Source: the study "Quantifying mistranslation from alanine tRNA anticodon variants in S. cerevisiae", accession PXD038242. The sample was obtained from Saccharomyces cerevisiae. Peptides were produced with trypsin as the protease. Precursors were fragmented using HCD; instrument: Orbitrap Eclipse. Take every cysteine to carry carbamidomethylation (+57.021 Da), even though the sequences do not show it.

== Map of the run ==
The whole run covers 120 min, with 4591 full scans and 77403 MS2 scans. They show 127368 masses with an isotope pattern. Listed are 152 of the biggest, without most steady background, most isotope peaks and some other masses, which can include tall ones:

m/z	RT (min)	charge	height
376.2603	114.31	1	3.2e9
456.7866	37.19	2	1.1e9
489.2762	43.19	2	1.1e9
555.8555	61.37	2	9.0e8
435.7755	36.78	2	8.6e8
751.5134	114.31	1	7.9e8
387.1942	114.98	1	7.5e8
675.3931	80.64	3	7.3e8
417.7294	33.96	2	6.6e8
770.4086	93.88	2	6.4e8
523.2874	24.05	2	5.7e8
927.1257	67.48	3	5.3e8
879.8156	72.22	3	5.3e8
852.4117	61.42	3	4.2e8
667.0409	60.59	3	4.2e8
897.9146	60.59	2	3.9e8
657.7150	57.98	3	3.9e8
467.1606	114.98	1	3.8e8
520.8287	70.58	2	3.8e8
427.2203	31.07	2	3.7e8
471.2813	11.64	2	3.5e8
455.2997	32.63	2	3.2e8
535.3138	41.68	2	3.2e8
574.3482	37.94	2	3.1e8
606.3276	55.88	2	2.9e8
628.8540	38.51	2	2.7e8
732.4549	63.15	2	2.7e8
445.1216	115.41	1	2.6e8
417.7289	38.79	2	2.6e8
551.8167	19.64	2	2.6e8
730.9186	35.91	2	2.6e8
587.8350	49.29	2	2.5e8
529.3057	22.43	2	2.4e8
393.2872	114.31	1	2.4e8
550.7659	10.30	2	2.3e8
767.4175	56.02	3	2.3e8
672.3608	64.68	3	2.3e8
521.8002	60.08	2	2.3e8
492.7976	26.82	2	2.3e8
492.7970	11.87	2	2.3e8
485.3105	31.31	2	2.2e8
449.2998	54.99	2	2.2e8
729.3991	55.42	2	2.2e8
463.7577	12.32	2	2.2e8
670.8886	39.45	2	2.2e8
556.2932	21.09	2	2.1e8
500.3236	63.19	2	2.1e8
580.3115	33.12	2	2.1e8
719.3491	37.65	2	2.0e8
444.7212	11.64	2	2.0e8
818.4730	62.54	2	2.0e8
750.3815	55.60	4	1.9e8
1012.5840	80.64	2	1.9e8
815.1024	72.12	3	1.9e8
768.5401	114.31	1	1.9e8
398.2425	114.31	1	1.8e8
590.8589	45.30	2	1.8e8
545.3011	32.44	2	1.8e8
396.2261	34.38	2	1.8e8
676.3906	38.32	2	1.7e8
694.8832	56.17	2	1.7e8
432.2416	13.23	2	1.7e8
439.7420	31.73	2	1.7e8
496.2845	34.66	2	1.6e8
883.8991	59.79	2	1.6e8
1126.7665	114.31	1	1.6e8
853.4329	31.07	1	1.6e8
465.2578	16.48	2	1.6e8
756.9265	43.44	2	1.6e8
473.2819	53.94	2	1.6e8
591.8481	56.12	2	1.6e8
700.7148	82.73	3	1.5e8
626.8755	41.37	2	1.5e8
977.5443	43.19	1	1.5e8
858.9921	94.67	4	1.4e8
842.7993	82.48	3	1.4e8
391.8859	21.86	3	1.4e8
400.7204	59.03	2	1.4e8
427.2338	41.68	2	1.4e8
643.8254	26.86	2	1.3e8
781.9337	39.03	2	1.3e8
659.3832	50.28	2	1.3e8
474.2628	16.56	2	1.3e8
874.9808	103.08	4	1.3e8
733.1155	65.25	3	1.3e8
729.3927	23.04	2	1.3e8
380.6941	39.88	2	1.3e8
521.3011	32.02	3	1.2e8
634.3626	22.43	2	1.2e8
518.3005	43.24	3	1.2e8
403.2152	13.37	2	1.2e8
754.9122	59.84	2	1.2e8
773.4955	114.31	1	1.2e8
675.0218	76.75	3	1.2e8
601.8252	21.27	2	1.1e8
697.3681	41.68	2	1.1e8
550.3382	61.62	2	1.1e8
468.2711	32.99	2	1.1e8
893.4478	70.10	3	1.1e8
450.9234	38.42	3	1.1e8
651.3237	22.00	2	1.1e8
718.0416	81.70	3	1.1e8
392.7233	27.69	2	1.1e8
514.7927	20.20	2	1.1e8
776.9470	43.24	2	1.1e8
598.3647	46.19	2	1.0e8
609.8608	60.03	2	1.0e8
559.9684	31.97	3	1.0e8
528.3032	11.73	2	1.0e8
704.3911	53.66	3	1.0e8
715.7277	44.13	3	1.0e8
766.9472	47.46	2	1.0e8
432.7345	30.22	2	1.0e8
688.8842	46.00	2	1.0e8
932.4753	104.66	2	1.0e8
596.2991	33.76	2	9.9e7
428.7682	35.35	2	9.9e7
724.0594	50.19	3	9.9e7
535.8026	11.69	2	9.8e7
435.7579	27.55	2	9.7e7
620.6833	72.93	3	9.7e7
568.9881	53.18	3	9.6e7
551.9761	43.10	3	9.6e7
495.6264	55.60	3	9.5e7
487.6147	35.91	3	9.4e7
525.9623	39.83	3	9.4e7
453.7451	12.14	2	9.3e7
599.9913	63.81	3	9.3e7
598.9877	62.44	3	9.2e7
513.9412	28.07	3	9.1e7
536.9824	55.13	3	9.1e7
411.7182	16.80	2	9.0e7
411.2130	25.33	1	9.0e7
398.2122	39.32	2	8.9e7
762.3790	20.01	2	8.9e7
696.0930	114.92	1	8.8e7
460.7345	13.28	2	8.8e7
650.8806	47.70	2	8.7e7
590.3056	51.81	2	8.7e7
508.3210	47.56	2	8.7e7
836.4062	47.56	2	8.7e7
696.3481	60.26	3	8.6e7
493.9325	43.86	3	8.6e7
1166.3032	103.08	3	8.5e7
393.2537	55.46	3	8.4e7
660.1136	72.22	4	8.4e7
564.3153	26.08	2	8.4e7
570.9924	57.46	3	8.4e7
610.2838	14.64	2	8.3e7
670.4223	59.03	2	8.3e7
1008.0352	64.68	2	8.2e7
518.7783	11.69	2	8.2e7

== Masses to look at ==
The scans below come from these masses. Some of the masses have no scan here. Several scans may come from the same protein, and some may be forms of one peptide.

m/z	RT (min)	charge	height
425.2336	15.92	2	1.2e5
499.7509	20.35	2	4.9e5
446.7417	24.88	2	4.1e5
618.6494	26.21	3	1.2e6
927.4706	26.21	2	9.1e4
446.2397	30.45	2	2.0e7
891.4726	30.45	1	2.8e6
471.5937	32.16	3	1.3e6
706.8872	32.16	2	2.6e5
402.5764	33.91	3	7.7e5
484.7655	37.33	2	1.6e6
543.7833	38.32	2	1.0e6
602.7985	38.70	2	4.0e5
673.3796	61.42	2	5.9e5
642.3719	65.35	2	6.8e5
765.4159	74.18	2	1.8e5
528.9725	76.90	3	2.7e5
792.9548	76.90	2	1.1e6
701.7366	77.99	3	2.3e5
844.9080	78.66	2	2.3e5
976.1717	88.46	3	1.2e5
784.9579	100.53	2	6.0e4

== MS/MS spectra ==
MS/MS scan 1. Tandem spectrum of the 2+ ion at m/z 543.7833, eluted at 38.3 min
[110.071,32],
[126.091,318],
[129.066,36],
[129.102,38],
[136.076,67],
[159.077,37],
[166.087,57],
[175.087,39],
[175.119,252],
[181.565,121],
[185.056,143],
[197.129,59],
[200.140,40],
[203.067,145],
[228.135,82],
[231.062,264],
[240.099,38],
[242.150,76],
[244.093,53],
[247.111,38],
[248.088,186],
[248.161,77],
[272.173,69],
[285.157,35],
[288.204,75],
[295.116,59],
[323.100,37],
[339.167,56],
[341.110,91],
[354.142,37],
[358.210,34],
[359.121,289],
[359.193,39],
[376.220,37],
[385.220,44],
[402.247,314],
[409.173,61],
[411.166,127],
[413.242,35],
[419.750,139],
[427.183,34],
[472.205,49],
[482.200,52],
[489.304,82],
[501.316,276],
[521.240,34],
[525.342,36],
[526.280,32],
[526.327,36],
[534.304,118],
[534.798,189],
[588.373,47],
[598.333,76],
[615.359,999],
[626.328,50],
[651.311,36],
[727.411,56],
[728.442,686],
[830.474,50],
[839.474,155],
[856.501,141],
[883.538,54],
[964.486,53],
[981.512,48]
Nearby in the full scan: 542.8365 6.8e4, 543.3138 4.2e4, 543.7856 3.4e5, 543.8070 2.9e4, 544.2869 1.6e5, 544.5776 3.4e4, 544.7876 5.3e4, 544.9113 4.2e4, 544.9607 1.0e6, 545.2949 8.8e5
Candidates, best first:
* DDQLNVNLR, probability 99%
Source protein: Putative glycosyltransferase HOC1 (HOC1, P47124)
Assigned peaks: y5 at 615.359, y6 at 728.442, y3 at 402.247, b3 at 359.121, y4 at 501.316, b2 at 231.062, y1 at 175.119, y7-NH3 at 839.474, a2 at 203.067, y7 at 856.501, b3-H2O at 341.110, LN internal at 228.135, y5-NH3 at 598.333, QL internal at 242.150, y2 at 288.204, DQ internal at 244.093, b4 at 472.205, y3-NH3 at 385.220, LN-CO internal at 200.140

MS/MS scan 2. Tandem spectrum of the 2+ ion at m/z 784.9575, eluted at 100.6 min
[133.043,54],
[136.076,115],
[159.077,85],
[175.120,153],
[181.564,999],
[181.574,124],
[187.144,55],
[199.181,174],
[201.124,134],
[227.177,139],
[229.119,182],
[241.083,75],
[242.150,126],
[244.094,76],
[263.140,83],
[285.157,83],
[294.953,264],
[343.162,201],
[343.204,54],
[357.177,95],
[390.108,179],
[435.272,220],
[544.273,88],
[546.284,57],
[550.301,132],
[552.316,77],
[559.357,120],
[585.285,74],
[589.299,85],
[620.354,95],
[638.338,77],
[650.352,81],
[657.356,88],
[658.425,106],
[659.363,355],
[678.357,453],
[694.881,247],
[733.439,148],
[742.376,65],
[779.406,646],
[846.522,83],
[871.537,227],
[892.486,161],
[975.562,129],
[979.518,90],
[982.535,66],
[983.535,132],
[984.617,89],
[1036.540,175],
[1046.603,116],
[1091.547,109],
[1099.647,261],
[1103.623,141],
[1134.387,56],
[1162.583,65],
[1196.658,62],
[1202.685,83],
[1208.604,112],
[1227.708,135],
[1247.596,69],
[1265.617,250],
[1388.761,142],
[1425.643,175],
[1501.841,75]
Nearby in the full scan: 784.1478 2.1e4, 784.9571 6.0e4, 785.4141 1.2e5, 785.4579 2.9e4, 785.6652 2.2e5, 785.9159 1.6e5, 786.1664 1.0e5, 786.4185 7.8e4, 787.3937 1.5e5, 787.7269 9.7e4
Candidates, best first:
* DLLQDINVVALSIR, probability 99%
Source protein: U4/U6 snRNA-associated-splicing factor PRP24 (PRP24, P49960)
Assigned peaks: y10 at 1099.647, y8 at 871.537, b2 at 229.119, y1 at 175.120, y11 at 1227.708, a2 at 201.124, y5 at 559.357, y6 at 658.425, y9 at 984.617, b5 at 585.285

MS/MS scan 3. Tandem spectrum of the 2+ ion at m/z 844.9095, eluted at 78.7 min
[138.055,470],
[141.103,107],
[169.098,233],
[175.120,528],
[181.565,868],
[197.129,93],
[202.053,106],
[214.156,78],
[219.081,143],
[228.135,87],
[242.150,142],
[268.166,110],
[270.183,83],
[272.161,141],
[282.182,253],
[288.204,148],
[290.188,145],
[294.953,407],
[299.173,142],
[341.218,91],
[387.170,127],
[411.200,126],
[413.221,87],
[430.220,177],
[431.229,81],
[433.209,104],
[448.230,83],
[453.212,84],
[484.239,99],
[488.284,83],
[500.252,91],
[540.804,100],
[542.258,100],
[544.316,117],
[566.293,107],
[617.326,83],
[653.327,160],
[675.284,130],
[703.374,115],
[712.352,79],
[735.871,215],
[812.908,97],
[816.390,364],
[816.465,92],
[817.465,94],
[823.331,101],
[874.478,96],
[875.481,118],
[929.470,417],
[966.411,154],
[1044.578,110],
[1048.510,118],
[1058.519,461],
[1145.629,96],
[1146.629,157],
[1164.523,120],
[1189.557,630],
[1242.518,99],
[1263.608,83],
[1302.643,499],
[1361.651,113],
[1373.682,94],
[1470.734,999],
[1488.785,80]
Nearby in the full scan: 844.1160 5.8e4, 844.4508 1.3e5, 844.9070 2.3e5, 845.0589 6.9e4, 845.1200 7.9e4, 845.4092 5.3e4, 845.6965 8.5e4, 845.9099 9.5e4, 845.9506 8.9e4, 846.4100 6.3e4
Candidates, best first:
* AM(+15.99)PALMELYSIYDR, probability 99%
Source protein: DER1-like family member protein 1 (DFM1, Q12743)
Assigned peaks: y12 at 1470.734, y9 at 1189.557, y1 at 175.120, y10 at 1302.643, y8 at 1058.519, y7 at 929.470, y6 at 816.390, PAL internal at 282.182, PA internal at 169.098, y12^2 at 735.871, y5 at 653.327, b2 at 219.081, b4 at 387.170, y4 at 566.293, PA-CO internal at 141.103, p-CH4SO^2 at 812.908, y11 at 1373.682, b5 at 500.252, PALM internal at 413.221, y3 at 453.212

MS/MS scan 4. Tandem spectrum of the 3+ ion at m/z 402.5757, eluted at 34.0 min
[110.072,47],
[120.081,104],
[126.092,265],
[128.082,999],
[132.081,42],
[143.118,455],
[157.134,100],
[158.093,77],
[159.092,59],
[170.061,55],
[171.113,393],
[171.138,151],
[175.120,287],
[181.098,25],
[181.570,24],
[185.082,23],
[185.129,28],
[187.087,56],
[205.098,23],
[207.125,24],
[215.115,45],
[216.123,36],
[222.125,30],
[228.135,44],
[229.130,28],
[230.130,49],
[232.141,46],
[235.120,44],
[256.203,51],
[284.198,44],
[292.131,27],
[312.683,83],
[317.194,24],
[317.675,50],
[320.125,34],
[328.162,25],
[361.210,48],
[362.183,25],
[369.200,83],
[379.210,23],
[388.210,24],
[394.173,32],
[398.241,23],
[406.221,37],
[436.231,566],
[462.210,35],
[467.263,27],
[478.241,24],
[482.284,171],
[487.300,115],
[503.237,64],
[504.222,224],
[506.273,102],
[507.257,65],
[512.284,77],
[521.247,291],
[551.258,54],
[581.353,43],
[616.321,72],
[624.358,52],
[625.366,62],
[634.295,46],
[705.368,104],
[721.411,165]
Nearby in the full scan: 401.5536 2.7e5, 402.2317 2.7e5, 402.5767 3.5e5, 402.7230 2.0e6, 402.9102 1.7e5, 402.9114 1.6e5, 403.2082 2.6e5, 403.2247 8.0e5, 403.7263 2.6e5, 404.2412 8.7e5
Candidates, best first:
* K(+42.01)INNLVIGHR, probability 98%
Source protein: Nucleoporin NUP100/NSP100 (NUP100, Q02629)
Assigned peaks: a1 at 143.118, y1 at 175.120, immonium K(ac)-NH3 at 126.092, y4 at 482.284, y3 at 369.200, y1-NH3 at 158.093, b4 at 512.284, b5 at 625.366, a2 at 256.203, immonium H at 110.072, b2 at 284.198, y5 at 581.353, b3 at 398.241

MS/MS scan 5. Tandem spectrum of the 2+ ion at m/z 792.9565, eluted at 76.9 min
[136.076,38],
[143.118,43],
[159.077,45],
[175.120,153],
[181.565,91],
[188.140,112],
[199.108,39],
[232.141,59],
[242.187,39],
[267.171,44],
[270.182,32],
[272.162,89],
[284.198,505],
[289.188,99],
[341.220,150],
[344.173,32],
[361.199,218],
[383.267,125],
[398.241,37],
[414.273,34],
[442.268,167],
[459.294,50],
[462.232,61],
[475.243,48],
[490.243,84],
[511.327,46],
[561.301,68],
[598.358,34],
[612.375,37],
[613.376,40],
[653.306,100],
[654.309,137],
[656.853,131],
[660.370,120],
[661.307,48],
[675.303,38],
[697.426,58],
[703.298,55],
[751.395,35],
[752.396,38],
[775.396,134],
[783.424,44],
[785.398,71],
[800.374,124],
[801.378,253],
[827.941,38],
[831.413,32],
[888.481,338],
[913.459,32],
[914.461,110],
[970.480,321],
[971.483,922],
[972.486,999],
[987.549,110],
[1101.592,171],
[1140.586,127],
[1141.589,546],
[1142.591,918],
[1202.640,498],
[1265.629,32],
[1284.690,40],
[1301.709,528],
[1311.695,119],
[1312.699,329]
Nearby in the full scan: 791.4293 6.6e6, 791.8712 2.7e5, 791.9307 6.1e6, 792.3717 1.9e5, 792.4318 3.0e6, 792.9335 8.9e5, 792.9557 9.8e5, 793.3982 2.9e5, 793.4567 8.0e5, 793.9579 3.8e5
Candidates, best first:
* IK(+42.01)VTNVLDVVTEGR, probability 90%
* (+42.01)-IKVTNVLDVVTEGR, probability 10%
Source protein: Protein LSM12 (LSM12, P38828)
Assigned peaks, assuming the first: y12 at 1301.709, b2 at 284.198, y11 at 1202.640, y8 at 888.481, y10 at 1101.592, y1 at 175.120, y7 at 775.396, b3 at 383.267, y6 at 660.370, y9 at 987.549, y5 at 561.301, y4 at 462.232, y2 at 232.141, b6 at 697.426, b2-NH3 at 267.171, immonium K(ac) at 143.118, y12-NH3 at 1284.690, b5 at 598.358

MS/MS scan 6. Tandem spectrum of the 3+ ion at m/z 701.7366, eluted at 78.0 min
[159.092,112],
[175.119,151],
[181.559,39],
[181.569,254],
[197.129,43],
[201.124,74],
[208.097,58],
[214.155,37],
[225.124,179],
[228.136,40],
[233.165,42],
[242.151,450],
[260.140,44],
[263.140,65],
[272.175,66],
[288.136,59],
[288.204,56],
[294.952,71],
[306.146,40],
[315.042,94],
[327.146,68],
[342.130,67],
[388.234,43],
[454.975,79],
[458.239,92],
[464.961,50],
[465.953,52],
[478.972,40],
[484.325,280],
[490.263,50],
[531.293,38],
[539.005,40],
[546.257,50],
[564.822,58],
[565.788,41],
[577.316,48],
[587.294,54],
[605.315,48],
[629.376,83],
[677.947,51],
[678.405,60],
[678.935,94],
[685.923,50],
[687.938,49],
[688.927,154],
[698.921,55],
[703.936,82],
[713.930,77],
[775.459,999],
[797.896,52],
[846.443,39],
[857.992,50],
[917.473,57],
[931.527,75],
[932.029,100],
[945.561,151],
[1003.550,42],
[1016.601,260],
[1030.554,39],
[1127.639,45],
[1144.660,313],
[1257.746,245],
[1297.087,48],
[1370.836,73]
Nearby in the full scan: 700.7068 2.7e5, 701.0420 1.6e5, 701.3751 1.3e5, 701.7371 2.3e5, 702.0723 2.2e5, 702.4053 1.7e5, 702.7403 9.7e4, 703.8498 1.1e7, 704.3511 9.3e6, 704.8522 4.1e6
Candidates, best first:
* LQFGTWIIQAK(+42.01)PGHPVLR, probability 99%
Source protein: Putative glycosyltransferase HOC1 (HOC1, P47124)
Assigned peaks: y7 at 775.459, b2 at 242.151, y10 at 1144.660, y4 at 484.325, y9 at 1016.601, y11 at 1257.746, b2-NH3 at 225.124, y8 at 945.561, y1 at 175.119, immonium W at 159.092, y16^2 iso1 at 932.029, GTWI internal at 458.239, y11^2 at 629.376, y16^2 at 931.527, y12 at 1370.836, y6 at 678.405, TW internal at 288.136, y2 at 288.204, y12^2 at 685.923, y15^2 at 857.992, y10-NH3 at 1127.639, TW-CO internal at 260.140, PV internal at 197.129, y7^2 at 388.234, FGT internal at 306.146, a2 at 214.155

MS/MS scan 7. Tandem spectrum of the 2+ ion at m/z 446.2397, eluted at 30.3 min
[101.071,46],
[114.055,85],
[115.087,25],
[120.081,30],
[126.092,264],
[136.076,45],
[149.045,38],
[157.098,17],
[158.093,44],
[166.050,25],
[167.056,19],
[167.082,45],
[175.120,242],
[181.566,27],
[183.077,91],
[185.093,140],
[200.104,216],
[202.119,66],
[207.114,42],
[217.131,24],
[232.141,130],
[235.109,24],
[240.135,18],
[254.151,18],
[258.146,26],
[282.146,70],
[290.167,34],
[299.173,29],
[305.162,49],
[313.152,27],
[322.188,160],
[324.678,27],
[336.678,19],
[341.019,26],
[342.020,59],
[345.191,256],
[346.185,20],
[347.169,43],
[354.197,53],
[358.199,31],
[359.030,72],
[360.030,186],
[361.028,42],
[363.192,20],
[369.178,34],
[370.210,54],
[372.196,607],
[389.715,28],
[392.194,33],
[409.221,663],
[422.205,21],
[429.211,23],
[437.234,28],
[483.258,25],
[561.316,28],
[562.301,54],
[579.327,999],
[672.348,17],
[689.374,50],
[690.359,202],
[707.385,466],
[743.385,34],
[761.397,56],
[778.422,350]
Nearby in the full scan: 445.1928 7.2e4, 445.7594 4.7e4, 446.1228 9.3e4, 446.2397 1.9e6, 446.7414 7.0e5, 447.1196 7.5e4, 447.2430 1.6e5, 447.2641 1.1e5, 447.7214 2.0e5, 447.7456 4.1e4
Candidates, best first:
* (+42.01)-AAQK(+42.01)SFR, probability 99%
Source protein: Large ribosomal subunit protein eL39 (RPL39, P04650)
Assigned peaks: y4 at 579.327, y3 at 409.221, y5 at 707.385, y6 at 778.422, immonium K(ac)-NH3 at 126.092, y5-H2O^2 at 345.191, y1 at 175.120, AQ internal at 200.104, y5-NH3 at 690.359, y2 at 322.188, b2 at 185.093, b1 at 114.055, y6-NH3 at 761.397, AQK(+42.01) internal at 370.210, y4-NH3 at 562.301, y5^2 at 354.197, y5-H2O at 689.374, y2-NH3 at 305.162, immonium Q at 101.071, b2-H2O at 167.082, y1-NH3 at 158.093, SF-CO internal at 207.114, y4^2 at 290.167, y3-NH3 at 392.194, immonium F at 120.081, QK(+42.01) internal at 299.173, p-H2O^2 at 437.234, y6^2 at 389.715, y4-H2O at 561.316, b3 at 313.152, K(+42.01)S internal at 258.146, b4 at 483.258, SF internal at 235.109, K(+42.01)S-H2O internal at 240.135, a2 at 157.098

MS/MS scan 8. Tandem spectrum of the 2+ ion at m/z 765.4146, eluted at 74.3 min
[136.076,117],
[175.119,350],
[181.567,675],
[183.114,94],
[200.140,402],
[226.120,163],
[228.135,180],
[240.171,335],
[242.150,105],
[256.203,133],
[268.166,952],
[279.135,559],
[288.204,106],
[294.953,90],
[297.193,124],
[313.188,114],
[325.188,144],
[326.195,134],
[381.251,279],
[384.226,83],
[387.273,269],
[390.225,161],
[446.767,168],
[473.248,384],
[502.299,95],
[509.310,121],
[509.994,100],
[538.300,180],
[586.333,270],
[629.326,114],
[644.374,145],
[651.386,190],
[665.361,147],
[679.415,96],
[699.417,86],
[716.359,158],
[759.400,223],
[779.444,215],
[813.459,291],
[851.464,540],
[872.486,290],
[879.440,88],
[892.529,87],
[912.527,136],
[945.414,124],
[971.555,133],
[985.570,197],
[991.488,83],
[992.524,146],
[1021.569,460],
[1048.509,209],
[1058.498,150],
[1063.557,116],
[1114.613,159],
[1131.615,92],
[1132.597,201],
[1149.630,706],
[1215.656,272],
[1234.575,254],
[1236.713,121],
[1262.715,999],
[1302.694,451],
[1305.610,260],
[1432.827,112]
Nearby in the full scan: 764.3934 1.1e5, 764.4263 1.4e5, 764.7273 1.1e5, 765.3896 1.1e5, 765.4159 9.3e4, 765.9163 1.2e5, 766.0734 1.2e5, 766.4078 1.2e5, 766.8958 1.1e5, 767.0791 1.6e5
Candidates, best first:
* NLSTELLDENLLR, probability 99%
Source protein: U4/U6 snRNA-associated-splicing factor PRP24 (PRP24, P49960)
Assigned peaks: y11 at 1302.694, a2 at 200.140, y1 at 175.119, y7 at 872.486, y10 at 1215.656, y6 at 759.400, y8 at 985.570, b2 at 228.135, y9 at 1114.613, y5 at 644.374, y2 at 288.204

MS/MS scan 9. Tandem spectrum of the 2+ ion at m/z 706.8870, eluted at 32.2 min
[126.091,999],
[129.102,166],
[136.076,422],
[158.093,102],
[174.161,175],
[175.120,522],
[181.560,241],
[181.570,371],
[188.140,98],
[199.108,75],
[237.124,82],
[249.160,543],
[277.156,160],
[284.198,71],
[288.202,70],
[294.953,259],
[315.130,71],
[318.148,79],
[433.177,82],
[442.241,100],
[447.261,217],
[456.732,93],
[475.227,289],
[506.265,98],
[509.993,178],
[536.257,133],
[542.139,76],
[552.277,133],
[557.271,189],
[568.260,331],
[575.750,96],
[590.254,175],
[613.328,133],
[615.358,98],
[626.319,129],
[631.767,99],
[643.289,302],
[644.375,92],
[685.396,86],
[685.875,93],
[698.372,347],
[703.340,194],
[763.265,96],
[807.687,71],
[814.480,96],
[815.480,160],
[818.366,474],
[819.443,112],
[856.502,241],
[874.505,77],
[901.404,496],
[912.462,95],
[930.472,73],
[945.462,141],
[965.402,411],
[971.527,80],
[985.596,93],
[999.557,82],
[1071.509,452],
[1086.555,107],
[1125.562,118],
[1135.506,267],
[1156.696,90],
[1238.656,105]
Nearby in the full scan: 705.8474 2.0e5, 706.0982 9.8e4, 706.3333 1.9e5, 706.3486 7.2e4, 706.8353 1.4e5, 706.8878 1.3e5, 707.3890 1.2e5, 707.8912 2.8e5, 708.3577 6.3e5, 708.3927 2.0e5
Compared with scan 1, the neutral mass is about 326.21 Da heavier. The peaks in common include that scan's y1, y2, y5 and y7. Moved by the same mass: that scan's b2 to 557.271 (b4 here).
Candidates, best first:
* K(+42.01)RDDQLNVNLR, probability 99%
Source protein: Putative glycosyltransferase HOC1 (HOC1, P47124)
Assigned peaks: immonium K(ac)-NH3 at 126.091, y1 at 175.120, p-NH3^2 at 698.372, y7 at 856.502, b4 at 557.271, b9 at 1125.562, y9 at 1086.555, b10 at 1238.656, y1-NH3 at 158.093, b3 at 442.241, y5 at 615.358, b8^2 at 506.265, b7 at 912.462, b7^2 at 456.732, y8 at 971.527, y2 at 288.202

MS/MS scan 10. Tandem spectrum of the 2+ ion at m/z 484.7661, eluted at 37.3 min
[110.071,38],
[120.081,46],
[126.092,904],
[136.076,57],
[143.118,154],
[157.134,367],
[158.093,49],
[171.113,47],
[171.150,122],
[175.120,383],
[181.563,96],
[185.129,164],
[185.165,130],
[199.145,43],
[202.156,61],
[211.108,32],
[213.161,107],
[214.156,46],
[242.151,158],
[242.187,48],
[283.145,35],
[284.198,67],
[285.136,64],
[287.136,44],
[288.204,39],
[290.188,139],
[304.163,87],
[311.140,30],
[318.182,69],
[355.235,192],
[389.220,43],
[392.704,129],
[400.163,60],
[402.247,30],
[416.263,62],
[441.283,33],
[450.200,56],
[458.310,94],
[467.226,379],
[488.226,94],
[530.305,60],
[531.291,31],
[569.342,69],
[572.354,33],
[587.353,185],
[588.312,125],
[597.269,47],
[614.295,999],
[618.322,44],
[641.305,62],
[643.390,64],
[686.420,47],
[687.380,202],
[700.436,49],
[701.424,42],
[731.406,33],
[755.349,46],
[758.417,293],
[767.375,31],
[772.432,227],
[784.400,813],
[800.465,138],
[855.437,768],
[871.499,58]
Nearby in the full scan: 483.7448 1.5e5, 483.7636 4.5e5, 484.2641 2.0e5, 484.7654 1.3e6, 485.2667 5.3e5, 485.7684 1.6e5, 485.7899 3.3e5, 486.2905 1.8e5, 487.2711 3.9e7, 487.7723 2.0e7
Candidates, best first:
* LAK(+42.01)FYER, probability 95%
Source protein: Uncharacterized protein MRP8 (MRP8, P35719)
Assigned peaks: y4 at 614.295, immonium K(ac)-NH3 at 126.092, y5 at 784.400, y6 at 855.437, y1 at 175.120, y3 at 467.226, a2 at 157.134, b3 at 355.235, b2 at 185.129, AK(+42.01) internal at 242.151, immonium K(ac) at 143.118, K(+42.01)F-CO internal at 290.188, y5^2 at 392.704, y2 at 304.163, K(+42.01)F internal at 318.182, immonium Y at 136.076, y3-NH3 at 450.200, y1-NH3 at 158.093, y4-NH3 at 597.269, immonium F at 120.081, AK(+42.01)-CO internal at 214.156, y2-NH3 at 287.136, AK(+42.01)F internal at 389.220, FY-CO internal at 283.145, y5-NH3 at 767.375, FY internal at 311.140

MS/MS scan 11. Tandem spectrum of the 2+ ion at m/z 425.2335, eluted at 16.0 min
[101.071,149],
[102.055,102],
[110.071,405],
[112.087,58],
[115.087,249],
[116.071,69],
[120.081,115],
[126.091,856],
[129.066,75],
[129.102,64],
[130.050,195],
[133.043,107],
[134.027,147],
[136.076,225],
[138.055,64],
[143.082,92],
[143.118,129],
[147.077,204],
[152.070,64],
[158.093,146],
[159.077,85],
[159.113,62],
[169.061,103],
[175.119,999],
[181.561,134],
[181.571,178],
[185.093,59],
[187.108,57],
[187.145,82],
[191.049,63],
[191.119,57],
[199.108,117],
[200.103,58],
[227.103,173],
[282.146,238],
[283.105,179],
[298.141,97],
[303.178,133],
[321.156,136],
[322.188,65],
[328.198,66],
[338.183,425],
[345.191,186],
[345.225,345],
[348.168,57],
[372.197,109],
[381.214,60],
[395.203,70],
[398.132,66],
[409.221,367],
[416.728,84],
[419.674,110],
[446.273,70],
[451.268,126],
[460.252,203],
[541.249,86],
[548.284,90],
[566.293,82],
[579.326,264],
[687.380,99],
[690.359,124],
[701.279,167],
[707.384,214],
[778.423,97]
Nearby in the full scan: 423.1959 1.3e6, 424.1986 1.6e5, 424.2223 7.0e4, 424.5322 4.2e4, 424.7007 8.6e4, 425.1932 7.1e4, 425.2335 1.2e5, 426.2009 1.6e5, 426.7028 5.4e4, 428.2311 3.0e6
Compared with scan 7, the neutral mass is about 42.01 Da lighter. Shared peaks include scan 7's y1, y2, y3, y4, y5 and y6. Shifted by that mass: that scan's b2 to 143.082.
Candidates, best first:
* AAQK(+42.01)SFR, probability 99%
Source protein: Large ribosomal subunit protein eL39 (RPL39, P04650)
Assigned peaks: y1 at 175.119, immonium K(ac)-NH3 at 126.091, y3 at 409.221, y4 at 579.326, a2 at 115.087, y5 at 707.384, y5-H2O^2 at 345.191, immonium Q at 101.071, y1-NH3 at 158.093, immonium K(ac) at 143.118, y5-NH3 at 690.359, immonium F at 120.081, y6 at 778.423, b2 at 143.082, y2 at 322.188, immonium R-NH3 at 112.087

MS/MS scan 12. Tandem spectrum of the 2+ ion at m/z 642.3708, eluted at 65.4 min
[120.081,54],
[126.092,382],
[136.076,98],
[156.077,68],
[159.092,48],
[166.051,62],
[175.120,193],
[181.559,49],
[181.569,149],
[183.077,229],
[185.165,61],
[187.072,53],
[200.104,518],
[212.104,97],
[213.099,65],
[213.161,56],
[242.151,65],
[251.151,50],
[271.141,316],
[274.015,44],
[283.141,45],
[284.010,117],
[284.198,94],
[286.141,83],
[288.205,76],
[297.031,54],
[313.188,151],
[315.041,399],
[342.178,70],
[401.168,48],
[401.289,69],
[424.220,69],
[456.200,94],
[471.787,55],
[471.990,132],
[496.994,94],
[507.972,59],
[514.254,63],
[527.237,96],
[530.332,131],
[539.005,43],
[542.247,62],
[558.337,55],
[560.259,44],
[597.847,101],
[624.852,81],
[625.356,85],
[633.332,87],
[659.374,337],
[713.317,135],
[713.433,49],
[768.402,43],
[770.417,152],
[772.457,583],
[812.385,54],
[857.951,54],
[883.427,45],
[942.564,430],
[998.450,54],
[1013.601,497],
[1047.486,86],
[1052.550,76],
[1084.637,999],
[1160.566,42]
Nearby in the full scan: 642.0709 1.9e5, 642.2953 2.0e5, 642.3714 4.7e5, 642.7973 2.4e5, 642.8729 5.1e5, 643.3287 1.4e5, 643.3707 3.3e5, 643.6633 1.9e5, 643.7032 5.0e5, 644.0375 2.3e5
Candidates, best first:
* AQAAK(+42.01)LEELLR, probability 55%
* AQAAK(+42.01)LEELIR, probability 45%
Source protein: ADP-ribosylation factor-binding protein GGA1 (GGA1, Q06336) (or a close relative)
Assigned peaks, assuming the first: y9 at 1084.637, y6 at 772.457, b2 at 200.104, y8 at 1013.601, y7 at 942.564, immonium K(ac)-NH3 at 126.092, y5 at 659.374, b3 at 271.141, b2-NH3 at 183.077, y1 at 175.120, b6^2 at 313.188, y4 at 530.332, y10-H2O^2 at 597.847, K(+42.01)L internal at 284.198, y2 at 288.205, b4 at 342.178, y3 at 401.289, AK(+42.01) internal at 242.151, y7^2 at 471.787

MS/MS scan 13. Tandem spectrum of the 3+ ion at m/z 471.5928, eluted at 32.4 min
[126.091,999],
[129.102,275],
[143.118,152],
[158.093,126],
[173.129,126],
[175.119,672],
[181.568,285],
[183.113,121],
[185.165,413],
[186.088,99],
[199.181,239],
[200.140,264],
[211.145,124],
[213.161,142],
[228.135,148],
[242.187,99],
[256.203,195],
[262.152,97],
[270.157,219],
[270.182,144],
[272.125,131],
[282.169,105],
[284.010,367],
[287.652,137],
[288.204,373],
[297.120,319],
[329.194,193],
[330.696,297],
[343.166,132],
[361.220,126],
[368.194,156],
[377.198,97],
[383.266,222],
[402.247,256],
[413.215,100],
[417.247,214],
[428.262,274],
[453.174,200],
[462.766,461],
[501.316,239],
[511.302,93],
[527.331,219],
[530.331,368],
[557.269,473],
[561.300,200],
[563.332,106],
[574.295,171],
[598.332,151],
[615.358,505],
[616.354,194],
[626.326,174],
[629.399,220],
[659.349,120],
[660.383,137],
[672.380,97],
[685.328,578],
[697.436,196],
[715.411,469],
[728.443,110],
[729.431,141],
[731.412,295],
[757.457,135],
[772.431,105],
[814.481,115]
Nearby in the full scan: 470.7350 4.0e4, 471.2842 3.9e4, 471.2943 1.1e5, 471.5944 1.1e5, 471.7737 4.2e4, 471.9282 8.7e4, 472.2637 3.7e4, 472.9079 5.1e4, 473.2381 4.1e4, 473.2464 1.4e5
The same neutral mass as scan 9, at another charge and at about the same time. Recurring here: scan 9's b4, y1, y2 and y5.
Candidates, best first:
* K(+42.01)RDDQLNVNLR, probability 98%
Source protein: Putative glycosyltransferase HOC1 (HOC1, P47124)
Assigned peaks: immonium K(ac)-NH3 at 126.091, y1 at 175.119, b5 at 685.328, y5 at 615.358, b4 at 557.269, y2 at 288.204, y3 at 402.247, y4 at 501.316, a1 at 143.118, y5-NH3 at 598.332, b5^2 at 343.166, y1-NH3 at 158.093, y6 at 728.443

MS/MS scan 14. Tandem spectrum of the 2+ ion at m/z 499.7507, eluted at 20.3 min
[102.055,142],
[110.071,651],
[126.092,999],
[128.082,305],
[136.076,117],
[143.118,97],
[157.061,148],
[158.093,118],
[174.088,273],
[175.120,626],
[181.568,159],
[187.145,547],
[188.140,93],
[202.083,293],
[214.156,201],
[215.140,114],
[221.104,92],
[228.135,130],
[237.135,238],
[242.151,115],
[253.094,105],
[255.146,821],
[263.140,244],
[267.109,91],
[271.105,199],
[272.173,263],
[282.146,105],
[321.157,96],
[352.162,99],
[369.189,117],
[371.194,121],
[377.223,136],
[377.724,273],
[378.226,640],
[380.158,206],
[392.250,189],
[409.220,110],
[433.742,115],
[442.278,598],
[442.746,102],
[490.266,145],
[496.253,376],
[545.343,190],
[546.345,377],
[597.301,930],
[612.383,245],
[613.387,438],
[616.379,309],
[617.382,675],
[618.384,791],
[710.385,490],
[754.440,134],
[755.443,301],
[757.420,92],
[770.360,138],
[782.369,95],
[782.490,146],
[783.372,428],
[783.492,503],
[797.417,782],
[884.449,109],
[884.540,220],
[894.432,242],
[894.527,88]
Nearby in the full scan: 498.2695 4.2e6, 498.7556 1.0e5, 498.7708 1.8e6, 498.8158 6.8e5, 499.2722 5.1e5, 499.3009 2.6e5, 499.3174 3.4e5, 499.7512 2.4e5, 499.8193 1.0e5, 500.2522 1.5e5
Candidates, best first:
* NSSLTSAYR, probability 99%
Source protein: Nucleoporin NUP100/NSP100 (NUP100, Q02629)
Assigned peaks: y5 at 597.301, y7 at 797.417, y1 at 175.120, y6 at 710.385, y4 at 496.253, b2 at 202.083, a2 at 174.088, b3-H2O at 271.105, y1-NH3 at 158.093, immonium Y at 136.076, y3 at 409.220, y8 at 884.449, y2-NH3 at 321.157

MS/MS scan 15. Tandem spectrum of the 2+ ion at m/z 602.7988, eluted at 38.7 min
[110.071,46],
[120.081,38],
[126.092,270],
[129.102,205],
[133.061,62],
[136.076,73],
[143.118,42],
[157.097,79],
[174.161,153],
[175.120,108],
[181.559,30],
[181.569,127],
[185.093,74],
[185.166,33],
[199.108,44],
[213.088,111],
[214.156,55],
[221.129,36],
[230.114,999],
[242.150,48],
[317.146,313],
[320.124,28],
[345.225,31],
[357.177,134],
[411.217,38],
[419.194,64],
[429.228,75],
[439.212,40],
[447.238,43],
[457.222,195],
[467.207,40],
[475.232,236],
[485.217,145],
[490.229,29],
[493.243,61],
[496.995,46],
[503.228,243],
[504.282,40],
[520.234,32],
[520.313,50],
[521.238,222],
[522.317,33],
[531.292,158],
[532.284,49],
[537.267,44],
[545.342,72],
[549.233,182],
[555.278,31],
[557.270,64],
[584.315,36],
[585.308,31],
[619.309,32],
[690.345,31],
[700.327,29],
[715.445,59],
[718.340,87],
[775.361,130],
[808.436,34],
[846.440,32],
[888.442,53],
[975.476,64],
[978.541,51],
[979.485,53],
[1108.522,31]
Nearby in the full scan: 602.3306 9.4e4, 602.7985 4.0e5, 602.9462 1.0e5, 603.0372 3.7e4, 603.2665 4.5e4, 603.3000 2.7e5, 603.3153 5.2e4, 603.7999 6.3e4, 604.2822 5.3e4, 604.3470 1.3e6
Candidates, best first:
* K(+42.01)ADPTYGISPN, probability 99%
Source protein: DER1-like family member protein 1 (DFM1, Q12743)
Assigned peaks: y2 at 230.114, y3 at 317.146, immonium K(ac)-NH3 at 126.092, b3 at 357.177, b7 at 775.361, y2-NH3 at 213.088, b6 at 718.340, immonium Y at 136.076, PTYG internal at 419.194, b9 at 975.476, y1 at 133.061, a2 at 214.156, b8 at 888.442, b2 at 242.150, b5-H2O at 537.267, a1 at 143.118, PTYGIS internal at 619.309, a6 at 690.345, b5 at 555.278, b6-H2O at 700.327

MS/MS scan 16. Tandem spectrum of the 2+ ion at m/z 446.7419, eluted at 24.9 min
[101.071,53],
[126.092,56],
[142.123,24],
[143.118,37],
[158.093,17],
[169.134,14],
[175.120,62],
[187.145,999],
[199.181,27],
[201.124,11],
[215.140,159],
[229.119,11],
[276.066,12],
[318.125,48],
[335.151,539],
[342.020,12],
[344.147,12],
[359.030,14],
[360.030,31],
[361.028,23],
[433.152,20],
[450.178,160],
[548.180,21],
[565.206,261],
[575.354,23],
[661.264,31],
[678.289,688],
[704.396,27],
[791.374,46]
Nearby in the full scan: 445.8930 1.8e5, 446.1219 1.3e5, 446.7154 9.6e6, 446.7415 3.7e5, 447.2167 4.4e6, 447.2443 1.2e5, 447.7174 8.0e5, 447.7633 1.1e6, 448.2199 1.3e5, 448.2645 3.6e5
Candidates, best first:
* STESSLLR, probability 90%
Source protein: ADP-ribosylation factor-binding protein GGA1 (GGA1, Q06336)
Assigned peaks: y1 at 175.120, b3 at 318.125, y6 at 704.396, y5 at 575.354, y1-NH3 at 158.093
Likely interfering peptide: TLLDDCR, charge 2, m/z 446.72; its peaks: b2 at 215.140, y2 at 335.151, y3 at 450.178, y4 at 565.206, y5 at 678.289, y6 at 791.374

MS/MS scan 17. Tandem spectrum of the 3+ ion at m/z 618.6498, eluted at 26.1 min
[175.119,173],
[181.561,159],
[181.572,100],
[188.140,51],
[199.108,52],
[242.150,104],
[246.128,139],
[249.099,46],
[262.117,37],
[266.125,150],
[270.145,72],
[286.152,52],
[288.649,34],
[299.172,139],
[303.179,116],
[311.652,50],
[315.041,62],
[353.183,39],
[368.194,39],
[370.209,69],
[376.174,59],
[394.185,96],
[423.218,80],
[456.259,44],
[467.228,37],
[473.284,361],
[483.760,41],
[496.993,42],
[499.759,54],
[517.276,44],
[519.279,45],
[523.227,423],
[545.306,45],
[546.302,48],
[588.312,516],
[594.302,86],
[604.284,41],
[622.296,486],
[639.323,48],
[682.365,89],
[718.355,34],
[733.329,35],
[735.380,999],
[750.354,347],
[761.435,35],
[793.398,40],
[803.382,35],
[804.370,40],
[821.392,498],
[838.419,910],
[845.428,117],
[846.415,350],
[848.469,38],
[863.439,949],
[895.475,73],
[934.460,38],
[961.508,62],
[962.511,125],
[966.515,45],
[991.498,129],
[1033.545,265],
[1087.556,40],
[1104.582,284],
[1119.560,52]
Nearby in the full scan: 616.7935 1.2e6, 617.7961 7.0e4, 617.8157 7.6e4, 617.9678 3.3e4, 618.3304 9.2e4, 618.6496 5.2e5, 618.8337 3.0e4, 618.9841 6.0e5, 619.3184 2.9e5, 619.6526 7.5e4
Candidates, best first:
* HQQEVQAK(+42.01)QFDK(+42.01)QR, probability 90%
Source protein: Putative glycosyltransferase HOC1 (HOC1, P47124)
Assigned peaks: y5 at 735.380, y6 at 863.439, y4 at 588.312, b7 at 821.392, b5 at 622.296, b4 at 523.227, y3 at 473.284, y6-NH3 at 846.415, b6 at 750.354, y8 at 1104.582, y7 at 1033.545, y1 at 175.119, b2 at 266.125, K(+42.01)Q internal at 299.172, b8 at 991.498, y6-H2O at 845.428, y2 at 303.179, AK(+42.01) internal at 242.150, b3 at 394.185, a5 at 594.302, y6-H2O^2 at 423.218, QAK(+42.01) internal at 370.209, b3-H2O at 376.174, b9 at 1119.560, y2-NH3 at 286.152, b5^2 at 311.652, b2-NH3 at 249.099, y7^2 at 517.276, y3-NH3 at 456.259, b5-H2O at 604.284, b7-NH3 at 804.370, a7 at 793.398, y8-NH3 at 1087.556, y5^2 at 368.194, b4^2 at 262.117, b7-H2O at 803.382, b6-NH3 at 733.329, y5-NH3 at 718.355

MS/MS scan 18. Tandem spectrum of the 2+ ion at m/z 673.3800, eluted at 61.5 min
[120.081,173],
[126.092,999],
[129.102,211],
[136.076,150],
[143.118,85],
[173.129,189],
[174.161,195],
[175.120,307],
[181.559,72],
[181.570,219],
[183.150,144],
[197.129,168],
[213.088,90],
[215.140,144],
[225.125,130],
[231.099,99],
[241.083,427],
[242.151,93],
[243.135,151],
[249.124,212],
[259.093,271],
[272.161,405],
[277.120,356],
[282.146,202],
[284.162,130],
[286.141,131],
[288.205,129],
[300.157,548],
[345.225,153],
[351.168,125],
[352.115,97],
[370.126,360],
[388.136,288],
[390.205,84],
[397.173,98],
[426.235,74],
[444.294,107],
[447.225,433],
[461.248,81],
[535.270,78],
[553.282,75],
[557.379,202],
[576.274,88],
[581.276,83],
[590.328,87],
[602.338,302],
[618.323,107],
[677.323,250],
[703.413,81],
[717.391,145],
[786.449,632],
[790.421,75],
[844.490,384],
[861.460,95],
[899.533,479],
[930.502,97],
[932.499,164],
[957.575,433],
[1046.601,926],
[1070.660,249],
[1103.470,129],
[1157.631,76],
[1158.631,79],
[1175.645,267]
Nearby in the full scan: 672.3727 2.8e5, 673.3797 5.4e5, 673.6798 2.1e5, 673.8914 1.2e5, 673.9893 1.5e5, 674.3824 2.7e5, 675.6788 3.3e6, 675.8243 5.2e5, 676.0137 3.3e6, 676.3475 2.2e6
Candidates, best first:
* K(+42.01)EFLNDLVK(+42.01)R, probability 90%
Source protein: ADP-ribosylation factor-binding protein GGA1 (GGA1, Q06336)
Assigned peaks: immonium K(ac)-NH3 at 126.092, y8 at 1046.601, y6 at 786.449, b2 at 300.157, y7 at 899.533, b3 at 447.225, a2 at 272.161, y1 at 175.120, y9 at 1175.645, y4 at 557.379, b2-H2O at 282.146, immonium F at 120.081, y2 at 345.225, y3 at 444.294, a1 at 143.118, EFL internal at 390.205, y9-H2O iso1 at 1158.631, y9-H2O at 1157.631

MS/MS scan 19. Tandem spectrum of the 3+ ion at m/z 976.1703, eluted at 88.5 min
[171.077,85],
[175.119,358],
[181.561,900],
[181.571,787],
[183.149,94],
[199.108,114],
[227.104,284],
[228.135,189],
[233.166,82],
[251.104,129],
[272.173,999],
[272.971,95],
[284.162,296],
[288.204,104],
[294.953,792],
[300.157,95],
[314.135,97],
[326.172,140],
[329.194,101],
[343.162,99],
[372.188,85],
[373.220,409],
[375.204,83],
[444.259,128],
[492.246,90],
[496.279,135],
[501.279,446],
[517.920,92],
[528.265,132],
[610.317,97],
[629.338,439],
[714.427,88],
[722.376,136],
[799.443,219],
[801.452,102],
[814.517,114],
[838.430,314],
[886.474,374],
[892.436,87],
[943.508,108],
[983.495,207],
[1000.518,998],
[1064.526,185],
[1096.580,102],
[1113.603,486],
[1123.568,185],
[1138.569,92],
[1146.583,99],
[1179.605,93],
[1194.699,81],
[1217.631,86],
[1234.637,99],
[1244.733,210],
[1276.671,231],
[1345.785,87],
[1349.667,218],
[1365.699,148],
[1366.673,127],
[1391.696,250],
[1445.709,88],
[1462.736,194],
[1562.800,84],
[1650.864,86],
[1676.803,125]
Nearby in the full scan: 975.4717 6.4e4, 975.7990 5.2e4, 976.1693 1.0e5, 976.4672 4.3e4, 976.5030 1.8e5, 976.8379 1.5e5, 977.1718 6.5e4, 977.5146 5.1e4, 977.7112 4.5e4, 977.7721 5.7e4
Candidates, best first:
* STLPEPDLGLNLDVADYINSK(+42.01)QGATPR, probability 99%
Source protein: ADP-ribosylation factor-binding protein GGA1 (GGA1, Q06336)
Assigned peaks: y2 at 272.173, y9 at 1000.518, y10 at 1113.603, y5 at 501.279, y6 at 629.338, y3 at 373.220, y8 at 886.474, y1 at 175.119, b3-H2O at 284.162, PE internal at 227.104, y12 at 1391.696, y11 at 1276.671, y7 at 799.443, y9-NH3 at 983.495, y13 at 1462.736, LN internal at 228.135, b13 at 1365.699, PDL internal at 326.172, PDLGL internal at 496.279, b5 at 528.265, y4 at 444.259, TP internal at 199.108, y10-NH3 at 1096.580, NLD internal at 343.162, PDLGLN internal at 610.317, y9-NH3^2 at 492.246, y13-NH3 at 1445.709, b9-H2O at 892.436, NSK(+42.01) internal at 372.188, b2-H2O at 171.077

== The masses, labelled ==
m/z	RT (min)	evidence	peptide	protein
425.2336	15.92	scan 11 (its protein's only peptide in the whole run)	AAQK(+42.01)SFR	RPL39 (rests on one peptide)
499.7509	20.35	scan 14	NSSLTSAYR	NUP100
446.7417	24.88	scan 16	STESSLLR	GGA1
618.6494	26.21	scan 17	HQQEVQAK(+42.01)QFDK(+42.01)QR	HOC1
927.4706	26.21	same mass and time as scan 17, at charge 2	HQQEVQAK(+42.01)QFDK(+42.01)QR	HOC1
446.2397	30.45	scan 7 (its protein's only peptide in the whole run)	(+42.01)-AAQK(+42.01)SFR	RPL39 (rests on one peptide)
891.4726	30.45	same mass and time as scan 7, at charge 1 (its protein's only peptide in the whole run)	(+42.01)-AAQK(+42.01)SFR	RPL39 (rests on one peptide)
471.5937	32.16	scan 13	K(+42.01)RDDQLNVNLR	HOC1
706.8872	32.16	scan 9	K(+42.01)RDDQLNVNLR	HOC1
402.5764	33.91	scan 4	K(+42.01)INNLVIGHR	NUP100
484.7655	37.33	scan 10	LAK(+42.01)FYER	MRP8
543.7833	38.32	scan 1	DDQLNVNLR	HOC1
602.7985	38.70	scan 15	K(+42.01)ADPTYGISPN	DFM1
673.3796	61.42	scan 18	K(+42.01)EFLNDLVK(+42.01)R	GGA1
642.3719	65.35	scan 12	AQAAK(+42.01)LEELLR (I or L uncertain)	GGA1 (or a close relative)
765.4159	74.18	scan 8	NLSTELLDENLLR	PRP24
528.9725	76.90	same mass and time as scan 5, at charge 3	IK(+42.01)VTNVLDVVTEGR (site uncertain)	LSM12
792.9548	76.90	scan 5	IK(+42.01)VTNVLDVVTEGR (site uncertain)	LSM12
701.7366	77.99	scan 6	LQFGTWIIQAK(+42.01)PGHPVLR	HOC1
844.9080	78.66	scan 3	AM(+15.99)PALMELYSIYDR	DFM1
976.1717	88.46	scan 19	STLPEPDLGLNLDVADYINSK(+42.01)QGATPR	GGA1
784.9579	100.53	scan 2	DLLQDINVVALSIR	PRP24

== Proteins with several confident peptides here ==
- Scans 1, 6, 9, 13 and 17: 4 peptides of Putative glycosyltransferase HOC1 (HOC1, P47124). These scans cover residues 82-95, 261-278 and 292-302 of its 396 residues.
- Scans 2 and 8: 2 peptides of U4/U6 snRNA-associated-splicing factor PRP24 (PRP24, P49960). These scans cover residues 135-148 and 216-228 of its 444 residues.
- Scans 3 and 15: 2 peptides of DER1-like family member protein 1 (DFM1, Q12743). These scans cover residues 85-98 and 231-241 of its 341 residues.
- Scans 4 and 14: 2 peptides of Nucleoporin NUP100/NSP100 (NUP100, Q02629). These scans cover residues 641-649 and 836-845 of its 959 residues.
- Scans 12, 16, 18 and 19: 4 peptides of ADP-ribosylation factor-binding protein GGA1 (GGA1, Q06336). These scans cover residues 17-24, 32-58, 101-110 and 194-204 of its 557 residues. 1 of the peptides could also come from a close relative.